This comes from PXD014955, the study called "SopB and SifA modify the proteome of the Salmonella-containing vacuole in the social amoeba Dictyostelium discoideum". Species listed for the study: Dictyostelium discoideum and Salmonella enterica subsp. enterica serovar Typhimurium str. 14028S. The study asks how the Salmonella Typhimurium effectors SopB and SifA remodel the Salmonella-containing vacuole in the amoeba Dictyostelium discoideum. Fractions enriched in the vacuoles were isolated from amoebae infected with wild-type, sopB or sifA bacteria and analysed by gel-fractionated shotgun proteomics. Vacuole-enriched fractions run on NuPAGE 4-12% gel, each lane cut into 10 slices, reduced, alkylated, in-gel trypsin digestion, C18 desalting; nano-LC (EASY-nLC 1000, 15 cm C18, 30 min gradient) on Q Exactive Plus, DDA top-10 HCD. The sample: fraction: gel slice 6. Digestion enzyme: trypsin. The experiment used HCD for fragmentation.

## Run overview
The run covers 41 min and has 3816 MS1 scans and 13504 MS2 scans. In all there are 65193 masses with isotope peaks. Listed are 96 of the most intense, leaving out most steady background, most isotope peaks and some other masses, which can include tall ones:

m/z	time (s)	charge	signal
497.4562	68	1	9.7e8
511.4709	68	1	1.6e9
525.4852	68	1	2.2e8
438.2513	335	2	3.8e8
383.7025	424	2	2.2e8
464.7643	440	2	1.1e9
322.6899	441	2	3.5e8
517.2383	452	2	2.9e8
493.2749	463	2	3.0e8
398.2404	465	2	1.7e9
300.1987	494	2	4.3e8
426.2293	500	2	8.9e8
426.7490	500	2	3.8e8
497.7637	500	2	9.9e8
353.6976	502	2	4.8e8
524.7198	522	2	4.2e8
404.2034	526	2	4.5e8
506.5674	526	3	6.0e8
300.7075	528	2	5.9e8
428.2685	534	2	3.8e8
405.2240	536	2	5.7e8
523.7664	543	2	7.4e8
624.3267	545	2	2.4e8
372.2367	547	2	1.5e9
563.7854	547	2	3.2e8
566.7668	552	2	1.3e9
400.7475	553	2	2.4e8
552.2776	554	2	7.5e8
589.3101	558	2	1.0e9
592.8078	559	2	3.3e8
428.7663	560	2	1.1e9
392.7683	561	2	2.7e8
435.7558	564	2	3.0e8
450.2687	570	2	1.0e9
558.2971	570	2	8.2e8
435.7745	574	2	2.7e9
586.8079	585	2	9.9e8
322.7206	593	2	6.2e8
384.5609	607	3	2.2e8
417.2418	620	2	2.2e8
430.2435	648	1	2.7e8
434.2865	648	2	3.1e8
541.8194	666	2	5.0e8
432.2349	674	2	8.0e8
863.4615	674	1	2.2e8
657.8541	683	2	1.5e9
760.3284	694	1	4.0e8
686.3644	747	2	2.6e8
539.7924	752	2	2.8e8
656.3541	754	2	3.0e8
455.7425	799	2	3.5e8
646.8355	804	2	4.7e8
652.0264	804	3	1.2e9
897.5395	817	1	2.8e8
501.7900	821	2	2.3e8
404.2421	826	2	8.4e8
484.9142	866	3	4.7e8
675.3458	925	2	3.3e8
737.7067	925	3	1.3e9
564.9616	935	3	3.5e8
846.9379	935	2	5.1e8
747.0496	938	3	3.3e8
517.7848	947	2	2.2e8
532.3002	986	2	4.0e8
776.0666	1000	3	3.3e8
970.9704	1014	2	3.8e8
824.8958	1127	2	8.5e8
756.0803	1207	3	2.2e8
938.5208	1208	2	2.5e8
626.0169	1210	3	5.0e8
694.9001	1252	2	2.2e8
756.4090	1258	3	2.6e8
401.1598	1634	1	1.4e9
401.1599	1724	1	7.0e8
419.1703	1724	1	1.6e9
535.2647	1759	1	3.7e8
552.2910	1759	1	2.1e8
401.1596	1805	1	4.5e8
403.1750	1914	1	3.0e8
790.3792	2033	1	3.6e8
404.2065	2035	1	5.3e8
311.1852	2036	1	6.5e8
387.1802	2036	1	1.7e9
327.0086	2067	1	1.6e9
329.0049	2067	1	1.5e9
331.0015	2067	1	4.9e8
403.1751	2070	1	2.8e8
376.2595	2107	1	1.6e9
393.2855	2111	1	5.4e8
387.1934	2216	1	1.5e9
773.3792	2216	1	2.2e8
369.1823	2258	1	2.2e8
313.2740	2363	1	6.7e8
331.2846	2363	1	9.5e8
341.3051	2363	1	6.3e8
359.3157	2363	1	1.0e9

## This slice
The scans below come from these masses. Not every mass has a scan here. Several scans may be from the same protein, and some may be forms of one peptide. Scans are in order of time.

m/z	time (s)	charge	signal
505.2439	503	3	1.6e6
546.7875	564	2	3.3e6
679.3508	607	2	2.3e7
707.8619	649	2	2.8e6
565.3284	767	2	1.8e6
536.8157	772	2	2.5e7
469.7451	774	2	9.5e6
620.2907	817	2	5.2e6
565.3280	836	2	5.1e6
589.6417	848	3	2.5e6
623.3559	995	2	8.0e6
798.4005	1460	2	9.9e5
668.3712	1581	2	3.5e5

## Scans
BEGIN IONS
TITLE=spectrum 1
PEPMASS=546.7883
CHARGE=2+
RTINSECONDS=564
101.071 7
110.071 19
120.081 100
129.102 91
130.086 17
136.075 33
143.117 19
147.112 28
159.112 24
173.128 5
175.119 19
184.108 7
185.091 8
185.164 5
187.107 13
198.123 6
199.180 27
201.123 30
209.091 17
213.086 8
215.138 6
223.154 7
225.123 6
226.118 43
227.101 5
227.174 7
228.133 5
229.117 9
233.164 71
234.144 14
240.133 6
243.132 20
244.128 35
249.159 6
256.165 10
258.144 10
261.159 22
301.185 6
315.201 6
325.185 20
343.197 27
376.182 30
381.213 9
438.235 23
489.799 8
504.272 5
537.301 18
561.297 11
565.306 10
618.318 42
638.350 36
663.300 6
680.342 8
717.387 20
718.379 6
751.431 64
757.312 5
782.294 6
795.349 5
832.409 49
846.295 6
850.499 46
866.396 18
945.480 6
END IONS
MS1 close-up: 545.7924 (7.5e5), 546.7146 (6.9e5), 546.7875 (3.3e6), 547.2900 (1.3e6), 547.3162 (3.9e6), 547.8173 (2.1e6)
Putative peptide: FLDVGGGATQK, near certain
Source protein: Succinate--CoA ligase [ADP-forming] subunit beta, mitochondrial (scsC, Q55AI5)
Assigned peaks:
101.071 immonium Q
120.081 immonium F
129.102 y(1)-H2O
130.086 y(1)-NH3
147.112 y(1)
233.164 a(2)
244.128 y(5)-NH3^2+
258.144 y(2)-NH3
261.159 b(2)
376.182 b(3)
504.272 y(5)
561.297 y(6)
618.318 y(7)
717.387 y(8)
832.409 y(9)

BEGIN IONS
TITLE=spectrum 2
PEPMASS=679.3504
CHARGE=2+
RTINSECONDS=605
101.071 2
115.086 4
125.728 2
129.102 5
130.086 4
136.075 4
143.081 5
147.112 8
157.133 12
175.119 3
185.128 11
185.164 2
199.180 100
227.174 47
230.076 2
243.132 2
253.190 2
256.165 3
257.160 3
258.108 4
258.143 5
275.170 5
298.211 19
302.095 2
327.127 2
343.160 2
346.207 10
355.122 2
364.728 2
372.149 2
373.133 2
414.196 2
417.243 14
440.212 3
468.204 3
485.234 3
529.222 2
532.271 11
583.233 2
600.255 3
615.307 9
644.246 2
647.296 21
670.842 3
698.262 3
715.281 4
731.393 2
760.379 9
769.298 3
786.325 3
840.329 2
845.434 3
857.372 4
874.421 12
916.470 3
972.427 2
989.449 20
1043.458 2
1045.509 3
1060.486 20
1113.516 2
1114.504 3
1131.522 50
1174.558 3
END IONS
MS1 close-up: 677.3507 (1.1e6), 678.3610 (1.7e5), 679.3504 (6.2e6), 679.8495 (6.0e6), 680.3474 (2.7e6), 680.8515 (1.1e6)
Putative peptide: LIAADNLDDAAQK, near certain
Source protein: Succinate--CoA ligase [ADP-forming] subunit beta, mitochondrial (scsC, Q55AI5)
Assigned peaks:
101.071 immonium Q
115.086 internal AA-CO
129.102 y(1)-H2O
130.086 y(1)-NH3
143.081 internal AA
147.112 y(1)
157.133 internal IA-CO
185.128 internal IA
199.180 a(2)
227.174 b(2)
230.076 internal DN
256.165 internal IAA
257.160 y(2)-H2O
258.108 internal AAD
258.143 y(2)-NH3
275.170 y(2)
298.211 b(3)
302.095 internal DDA
343.160 internal DNL
346.207 y(3)
372.149 internal AADN
373.133 internal DDAA
414.196 internal ADNL
417.243 y(4)
532.271 y(5)
647.296 y(6)
760.379 y(7)
874.421 y(8)
972.427 y(9)-NH3
989.449 y(9)
1043.458 y(10)-NH3
1060.486 y(10)
1113.516 y(11)-H2O
1114.504 y(11)-NH3
1131.522 y(11)

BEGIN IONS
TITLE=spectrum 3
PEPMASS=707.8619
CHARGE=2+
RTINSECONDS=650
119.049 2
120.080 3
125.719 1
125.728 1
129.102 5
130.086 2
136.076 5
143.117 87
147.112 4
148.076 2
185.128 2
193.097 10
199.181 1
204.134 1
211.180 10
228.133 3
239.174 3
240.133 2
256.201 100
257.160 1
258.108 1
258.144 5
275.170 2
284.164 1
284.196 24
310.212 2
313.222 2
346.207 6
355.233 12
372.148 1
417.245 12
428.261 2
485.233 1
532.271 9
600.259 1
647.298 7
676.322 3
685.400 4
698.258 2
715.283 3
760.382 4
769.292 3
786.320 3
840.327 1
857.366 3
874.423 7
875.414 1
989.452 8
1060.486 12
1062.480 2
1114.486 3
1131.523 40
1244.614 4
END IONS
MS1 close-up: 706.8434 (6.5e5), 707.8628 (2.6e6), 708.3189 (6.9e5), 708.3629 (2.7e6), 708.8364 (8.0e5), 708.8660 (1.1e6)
Relative to scan 2, this peptide measures about 57.02 Da heavier. The peaks in common include scan 2's y(4), y(5), y(6), y(7), y(8), y(9), y(10) and y(11). Shifted by that mass: that scan's b(2) to 284.196, b(3) to 355.233.
Putative peptide: (+57.02)-LIAADNLDDAAQK, likely
Source protein: Succinate--CoA ligase [ADP-forming] subunit beta, mitochondrial (scsC, Q55AI5), if the peptide is right
Assigned peaks:
129.102 y(1)-H2O
130.086 y(1)-NH3
143.117 a(1)
147.112 y(1)
185.128 internal IA
228.133 internal NL
256.201 a(2)
257.160 y(2)-H2O
258.108 internal AAD
258.144 y(2)-NH3
275.170 y(2)
284.196 b(2)
346.207 y(3)
355.233 b(3)
372.148 internal AADN
417.245 y(4)
532.271 y(5)
647.298 y(6)
760.382 y(7)
874.423 y(8)
989.452 y(9)
1060.486 y(10)
1131.523 y(11)
1244.614 y(12)

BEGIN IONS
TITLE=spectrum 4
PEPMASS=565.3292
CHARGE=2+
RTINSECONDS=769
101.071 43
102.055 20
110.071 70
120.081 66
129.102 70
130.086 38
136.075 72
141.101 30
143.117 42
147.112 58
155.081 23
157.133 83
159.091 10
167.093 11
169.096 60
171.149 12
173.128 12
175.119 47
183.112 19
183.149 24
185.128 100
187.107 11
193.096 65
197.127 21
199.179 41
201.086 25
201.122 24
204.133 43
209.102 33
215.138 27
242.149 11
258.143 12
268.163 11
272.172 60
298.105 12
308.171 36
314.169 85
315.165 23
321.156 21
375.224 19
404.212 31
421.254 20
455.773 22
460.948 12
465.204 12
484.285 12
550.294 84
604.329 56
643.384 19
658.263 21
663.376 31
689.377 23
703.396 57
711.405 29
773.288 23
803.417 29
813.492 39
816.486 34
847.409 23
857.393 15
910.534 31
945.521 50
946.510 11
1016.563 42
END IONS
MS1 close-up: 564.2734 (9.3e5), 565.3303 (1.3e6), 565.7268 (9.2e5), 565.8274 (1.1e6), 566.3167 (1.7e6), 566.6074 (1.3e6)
Putative peptide: IAEIVSLAE(+57.02)K, likely
Source protein: Succinate--CoA ligase [ADP-forming] subunit beta, mitochondrial (scsC, Q55AI5), if the peptide is right
Assigned peaks:
102.055 immonium E
129.102 y(1)-H2O
130.086 y(1)-NH3
147.112 y(1)
157.133 a(2)
185.128 b(2)
314.169 b(3)
315.165 y(2)-H2O
404.212 y(3)
604.329 y(5)
703.396 y(6)
816.486 y(7)
945.521 y(8)
1016.563 y(9)

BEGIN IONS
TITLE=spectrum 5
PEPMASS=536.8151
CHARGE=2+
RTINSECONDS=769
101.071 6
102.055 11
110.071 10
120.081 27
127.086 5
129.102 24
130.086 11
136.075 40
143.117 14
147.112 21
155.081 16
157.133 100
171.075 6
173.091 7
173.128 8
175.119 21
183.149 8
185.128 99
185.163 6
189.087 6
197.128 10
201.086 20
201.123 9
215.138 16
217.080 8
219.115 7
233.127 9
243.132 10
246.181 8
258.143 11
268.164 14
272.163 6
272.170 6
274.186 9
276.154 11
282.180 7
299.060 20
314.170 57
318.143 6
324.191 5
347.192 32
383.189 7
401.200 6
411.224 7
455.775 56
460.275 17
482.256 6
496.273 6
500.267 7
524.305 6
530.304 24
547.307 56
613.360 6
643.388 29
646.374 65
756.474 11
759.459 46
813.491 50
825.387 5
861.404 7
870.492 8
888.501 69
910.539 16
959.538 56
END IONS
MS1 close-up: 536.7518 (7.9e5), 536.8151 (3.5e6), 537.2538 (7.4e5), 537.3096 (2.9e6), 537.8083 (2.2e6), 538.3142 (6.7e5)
Putative peptide: IAEIVSLAEK, near certain
Source protein: Succinate--CoA ligase [ADP-forming] subunit beta, mitochondrial (scsC, Q55AI5)
Assigned peaks:
102.055 immonium E
129.102 y(1)-H2O
130.086 y(1)-NH3
147.112 y(1)
157.133 a(2)
173.091 internal AE-CO
173.128 internal SL-CO
185.128 b(2)
201.086 internal AE
201.123 internal SL
215.138 internal EI-CO
243.132 internal EI
258.143 y(2)-H2O
276.154 y(2)
314.170 b(3)
347.192 y(3)
401.200 internal SLAE
460.275 y(4)
547.307 y(5)
613.360 b(6)
646.374 y(6)
759.459 y(7)
870.492 y(8)-H2O
888.501 y(8)
959.538 y(9)

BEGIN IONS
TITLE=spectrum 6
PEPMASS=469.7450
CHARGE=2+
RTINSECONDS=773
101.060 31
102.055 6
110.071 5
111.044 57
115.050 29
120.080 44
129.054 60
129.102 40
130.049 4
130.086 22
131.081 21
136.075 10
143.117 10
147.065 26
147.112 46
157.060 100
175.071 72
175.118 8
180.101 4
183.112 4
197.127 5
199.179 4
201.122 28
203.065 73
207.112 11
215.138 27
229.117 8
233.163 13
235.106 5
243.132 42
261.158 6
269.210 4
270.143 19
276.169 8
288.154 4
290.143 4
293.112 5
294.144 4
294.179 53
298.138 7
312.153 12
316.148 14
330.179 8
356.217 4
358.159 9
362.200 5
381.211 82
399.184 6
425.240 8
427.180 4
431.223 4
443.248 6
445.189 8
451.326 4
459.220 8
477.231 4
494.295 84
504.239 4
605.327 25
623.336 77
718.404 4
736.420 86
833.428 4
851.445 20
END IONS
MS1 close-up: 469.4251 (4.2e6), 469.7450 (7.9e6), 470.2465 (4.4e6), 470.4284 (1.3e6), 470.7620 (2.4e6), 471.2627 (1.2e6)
Putative peptide: SDLEISFK, near certain
Source protein: Succinate--CoA ligase [ADP-forming] subunit beta, mitochondrial (scsC, Q55AI5)
Assigned peaks:
102.055 immonium E
120.080 immonium F
129.102 y(1)-H2O
130.086 y(1)-NH3
147.112 y(1)
175.071 a(2)
183.112 internal IS-H2O
201.122 internal IS
203.065 b(2)
207.112 internal SF-CO
215.138 internal LE-CO
229.117 internal DL
235.106 internal SF
243.132 internal LE
276.169 y(2)-H2O
288.154 a(3)
294.179 y(2)
298.138 b(3)-H2O
316.148 b(3)
356.217 internal LEI
358.159 internal DLE
381.211 y(3)
427.180 b(4)-H2O
443.248 internal LEIS
445.189 b(4)
477.231 internal EISF
494.295 y(4)
605.327 y(5)-H2O
623.336 y(5)
718.404 y(6)-H2O
736.420 y(6)
833.428 y(7)-H2O
851.445 y(7)

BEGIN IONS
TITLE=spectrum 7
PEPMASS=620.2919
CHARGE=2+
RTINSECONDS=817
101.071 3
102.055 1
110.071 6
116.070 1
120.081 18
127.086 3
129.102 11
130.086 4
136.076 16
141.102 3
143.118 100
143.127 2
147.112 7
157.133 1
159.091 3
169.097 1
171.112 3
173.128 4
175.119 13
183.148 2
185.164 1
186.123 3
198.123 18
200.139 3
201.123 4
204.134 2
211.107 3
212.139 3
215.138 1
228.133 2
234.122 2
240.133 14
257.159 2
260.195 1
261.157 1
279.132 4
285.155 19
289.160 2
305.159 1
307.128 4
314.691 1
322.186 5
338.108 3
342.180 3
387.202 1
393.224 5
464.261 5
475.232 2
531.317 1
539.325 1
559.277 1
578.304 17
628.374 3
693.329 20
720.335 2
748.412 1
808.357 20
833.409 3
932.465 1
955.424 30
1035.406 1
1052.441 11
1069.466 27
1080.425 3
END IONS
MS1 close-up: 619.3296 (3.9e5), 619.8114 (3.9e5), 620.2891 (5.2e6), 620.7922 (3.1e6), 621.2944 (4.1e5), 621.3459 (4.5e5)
Putative peptide: (+57.02)-LNFDDNAAFR, very likely
Source protein: Succinate--CoA ligase [ADP-forming] subunit beta, mitochondrial (scsC, Q55AI5)
Assigned peaks:
120.081 immonium F
143.118 a(1)
171.112 b(1)
175.119 y(1)
257.159 a(2)
285.155 b(2)
305.159 y(2)-NH3
322.186 y(2)
393.224 y(3)
464.261 y(4)
578.304 y(5)
693.329 y(6)
808.357 y(7)
955.424 y(8)
1052.441 y(9)-NH3
1069.466 y(9)

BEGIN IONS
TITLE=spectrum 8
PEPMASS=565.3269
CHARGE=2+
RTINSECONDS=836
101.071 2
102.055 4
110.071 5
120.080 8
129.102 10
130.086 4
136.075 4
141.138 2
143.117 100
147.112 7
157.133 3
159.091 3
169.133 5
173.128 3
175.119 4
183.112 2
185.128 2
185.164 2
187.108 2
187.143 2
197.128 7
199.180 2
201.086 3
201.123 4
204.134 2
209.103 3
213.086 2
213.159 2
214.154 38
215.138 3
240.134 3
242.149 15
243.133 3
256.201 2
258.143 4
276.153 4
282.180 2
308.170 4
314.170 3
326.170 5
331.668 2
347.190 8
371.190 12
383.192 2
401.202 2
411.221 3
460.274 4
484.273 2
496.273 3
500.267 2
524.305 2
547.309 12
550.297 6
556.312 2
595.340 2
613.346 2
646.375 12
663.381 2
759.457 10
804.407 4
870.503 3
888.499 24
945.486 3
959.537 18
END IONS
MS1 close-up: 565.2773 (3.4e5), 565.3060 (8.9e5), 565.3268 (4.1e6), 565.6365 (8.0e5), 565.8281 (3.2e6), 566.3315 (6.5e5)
Against scan 5, this peptide measures about 57.02 Da heavier. Recurring here: scan 5's y(2), y(3), y(4), y(5), y(6), y(7), y(8) and y(9). Moved by the same mass: that scan's b(2) to 242.149, b(3) to 371.190.
Putative peptide: (+57.02)-IAEIVSLAEK, very likely
Source protein: Succinate--CoA ligase [ADP-forming] subunit beta, mitochondrial (scsC, Q55AI5)
Assigned peaks:
102.055 immonium E
129.102 y(1)-H2O
130.086 y(1)-NH3
143.117 a(1)
147.112 y(1)
157.133 internal LA-CO
173.128 internal SL-CO
183.112 internal SL-H2O
185.128 internal LA
185.164 internal IV-CO
187.108 internal VS
201.086 internal AE
201.123 internal SL
213.159 internal IV
214.154 a(2)
215.138 internal EI-CO
242.149 b(2)
243.133 internal EI
258.143 y(2)-H2O
276.153 y(2)
314.170 internal AEI
347.190 y(3)
371.190 b(3)
401.202 internal SLAE
460.274 y(4)
484.273 b(4)
547.309 y(5)
646.375 y(6)
759.457 y(7)
888.499 y(8)
959.537 y(9)

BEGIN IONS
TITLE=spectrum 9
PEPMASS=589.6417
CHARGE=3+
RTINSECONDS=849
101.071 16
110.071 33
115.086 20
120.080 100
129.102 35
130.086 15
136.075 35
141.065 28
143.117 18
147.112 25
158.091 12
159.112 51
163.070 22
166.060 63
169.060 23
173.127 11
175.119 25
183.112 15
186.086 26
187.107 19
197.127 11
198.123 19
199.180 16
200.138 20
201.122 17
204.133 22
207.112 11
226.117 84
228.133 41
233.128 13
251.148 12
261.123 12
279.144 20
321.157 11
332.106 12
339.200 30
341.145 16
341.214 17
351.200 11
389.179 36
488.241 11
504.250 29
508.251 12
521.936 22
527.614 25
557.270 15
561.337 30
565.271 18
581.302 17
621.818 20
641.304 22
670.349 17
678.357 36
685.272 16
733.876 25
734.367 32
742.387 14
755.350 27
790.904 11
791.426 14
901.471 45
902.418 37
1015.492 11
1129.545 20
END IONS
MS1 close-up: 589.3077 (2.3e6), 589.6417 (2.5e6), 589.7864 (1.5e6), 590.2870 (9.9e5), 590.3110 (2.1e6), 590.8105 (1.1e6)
Putative peptide: ANPQLLNIFNHSNQR picked at isotope +1, near certain
Source protein: Flavohemoprotein A (fhbA, Q9UAG7)
Assigned peaks:
101.071 immonium Q
110.071 immonium H
120.080 immonium F
158.091 a(2)
169.060 b(2)-NH3
175.119 y(1)
186.086 b(2)
321.157 y(5)^2+
339.200 internal PQL
341.214 internal LLN
504.250 y(4)
508.251 y(8)^2+
527.614 y(13)^3+
565.271 y(9)^2+
621.818 y(10)^2+
641.304 y(5)
678.357 y(11)^2+
733.876 y(12)-NH3^2+
742.387 y(12)^2+
755.350 y(6)
902.418 y(7)
1015.492 y(8)
1129.545 y(9)

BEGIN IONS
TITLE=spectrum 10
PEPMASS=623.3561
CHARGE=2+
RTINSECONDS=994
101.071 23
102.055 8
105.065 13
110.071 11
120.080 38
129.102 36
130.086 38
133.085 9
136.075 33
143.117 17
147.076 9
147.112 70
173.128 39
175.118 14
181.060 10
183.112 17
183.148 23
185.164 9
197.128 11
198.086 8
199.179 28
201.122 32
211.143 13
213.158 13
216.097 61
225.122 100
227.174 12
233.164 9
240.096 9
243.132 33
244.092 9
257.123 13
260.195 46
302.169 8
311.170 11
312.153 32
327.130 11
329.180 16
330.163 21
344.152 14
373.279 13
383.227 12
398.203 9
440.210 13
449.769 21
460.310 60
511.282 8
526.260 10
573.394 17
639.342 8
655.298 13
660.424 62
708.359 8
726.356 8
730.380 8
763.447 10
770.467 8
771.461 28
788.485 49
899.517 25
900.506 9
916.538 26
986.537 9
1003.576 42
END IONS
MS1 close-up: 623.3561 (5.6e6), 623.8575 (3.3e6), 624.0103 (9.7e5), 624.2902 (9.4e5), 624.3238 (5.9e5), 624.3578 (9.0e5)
Putative peptide: (+42.01)-SLSQQSISIIK, near certain
Source protein: Flavohemoprotein A (fhbA, Q9UAG7)
Assigned peaks:
101.071 immonium Q
102.055 a(1)
129.102 y(1)-H2O
130.086 y(1)-NH3
147.112 y(1)
173.128 internal LS-CO
183.112 internal LS-H2O
198.086 internal SQ-H2O
199.179 internal II-CO
201.122 internal LS
216.097 internal SQ
225.122 b(2)-H2O
227.174 internal II
243.132 b(2)
257.123 internal QQ
260.195 y(2)
302.169 a(3)
311.170 internal LSQ-H2O
312.153 b(3)-H2O
329.180 internal LSQ
330.163 b(3)
344.152 internal SQQ
373.279 y(3)
440.210 b(4)-H2O
449.769 y(8)-H2O^2+
460.310 y(4)
573.394 y(5)
655.298 b(6)-H2O
660.424 y(6)
770.467 y(7)-H2O
771.461 y(7)-NH3
788.485 y(7)
899.517 y(8)-NH3
916.538 y(8)
986.537 y(9)-NH3
1003.576 y(9)

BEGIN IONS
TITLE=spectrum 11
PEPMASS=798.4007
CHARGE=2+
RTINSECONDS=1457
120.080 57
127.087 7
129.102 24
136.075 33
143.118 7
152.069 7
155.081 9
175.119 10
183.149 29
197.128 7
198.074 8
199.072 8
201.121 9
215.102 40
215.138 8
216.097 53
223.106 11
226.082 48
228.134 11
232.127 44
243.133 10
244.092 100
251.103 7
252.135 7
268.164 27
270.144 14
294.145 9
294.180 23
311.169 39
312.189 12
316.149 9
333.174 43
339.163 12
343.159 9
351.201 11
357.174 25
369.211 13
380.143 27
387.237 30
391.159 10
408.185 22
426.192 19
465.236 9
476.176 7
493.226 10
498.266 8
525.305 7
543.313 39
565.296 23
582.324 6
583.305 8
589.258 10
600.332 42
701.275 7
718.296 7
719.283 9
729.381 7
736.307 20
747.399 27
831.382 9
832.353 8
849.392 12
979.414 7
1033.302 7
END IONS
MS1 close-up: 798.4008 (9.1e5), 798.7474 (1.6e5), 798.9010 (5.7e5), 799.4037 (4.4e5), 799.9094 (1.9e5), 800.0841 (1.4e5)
Putative peptide: ENISYEIFGPLTNV, near certain
Source protein: Flavohemoprotein A (fhbA, Q9UAG7)
Assigned peaks:
120.080 immonium F
127.087 internal GP-CO
136.075 immonium Y
155.081 internal GP
197.128 internal LT-H2O
201.121 internal IS
215.102 y(2)-NH3
215.138 internal LT
216.097 a(2)
223.106 internal SY-CO
226.082 b(2)-H2O
228.134 internal NI
232.127 y(2)
243.133 internal EI
244.092 b(2)
251.103 internal SY
268.164 internal GPL
294.180 internal PLT-H2O
312.189 internal PLT
316.149 y(3)-NH3
333.174 y(3)
339.163 b(3)-H2O
357.174 b(3)
369.211 internal GPLT
380.143 internal SYE
426.192 b(4)-H2O
493.226 internal ISYE
525.305 y(5)-H2O
543.313 y(5)
582.324 y(6)-H2O
583.305 y(6)-NH3
589.258 b(5)-H2O
600.332 y(6)
718.296 b(6)-H2O
719.283 b(6)-NH3
729.381 y(7)-H2O
736.307 b(6)
747.399 y(7)
831.382 b(7)-H2O
849.392 b(7)

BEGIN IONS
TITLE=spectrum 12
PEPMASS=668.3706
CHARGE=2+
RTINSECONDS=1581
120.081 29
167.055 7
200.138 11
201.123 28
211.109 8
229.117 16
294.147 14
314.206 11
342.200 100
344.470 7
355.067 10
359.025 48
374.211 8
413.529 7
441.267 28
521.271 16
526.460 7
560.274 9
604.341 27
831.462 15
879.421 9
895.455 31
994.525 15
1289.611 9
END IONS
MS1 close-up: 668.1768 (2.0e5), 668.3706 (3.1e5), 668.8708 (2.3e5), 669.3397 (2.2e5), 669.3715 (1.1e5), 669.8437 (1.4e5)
Putative peptide: (+27.99)-SILVNIFGGIM(+15.99)K, long shot
Source protein: Succinate--CoA ligase [ADP-forming] subunit beta, mitochondrial (scsC, Q55AI5), if the peptide is right
Assigned peaks:
120.081 immonium F
201.123 a(2)
211.109 b(2)-H2O
229.117 b(2)
294.147 y(2)
314.206 a(3)
342.200 b(3)
441.267 b(4)
521.271 y(5)
604.341 y(6)-CH4SO
831.462 y(8)-CH4SO
895.455 y(8)
994.525 y(9)

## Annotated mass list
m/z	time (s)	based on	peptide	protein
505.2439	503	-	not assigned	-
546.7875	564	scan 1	FLDVGGGATQK	scsC
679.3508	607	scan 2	LIAADNLDDAAQK	scsC
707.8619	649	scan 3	(+57.02)-LIAADNLDDAAQK (uncertain)	scsC, if the peptide is right
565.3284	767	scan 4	IAEIVSLAE(+57.02)K (uncertain)	scsC, if the peptide is right
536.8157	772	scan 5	IAEIVSLAEK	scsC
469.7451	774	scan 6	SDLEISFK	scsC
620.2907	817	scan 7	(+57.02)-LNFDDNAAFR	scsC
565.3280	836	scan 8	(+57.02)-IAEIVSLAEK	scsC
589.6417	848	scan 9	ANPQLLNIFNHSNQR picked at isotope +1	fhbA
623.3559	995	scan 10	(+42.01)-SLSQQSISIIK	fhbA
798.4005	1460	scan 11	ENISYEIFGPLTNV	fhbA
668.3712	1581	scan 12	(+27.99)-SILVNIFGGIM(+15.99)K (only a guess)	scsC, if the peptide is right

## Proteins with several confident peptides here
- Scans 1, 2, 5, 6, 7 and 8: 5 peptides of Succinate--CoA ligase [ADP-forming] subunit beta, mitochondrial (scsC, Q55AI5). These scans cover residues 257-266, 327-337, 409-421 and 425-442 of its 445 residues. Scans 3, 4 and 12 may belong here too.
- Scans 9, 10 and 11: 3 peptides of Flavohemoprotein A (fhbA, Q9UAG7). These scans cover residues 2-12, 36-50 and 384-397 of its 397 residues.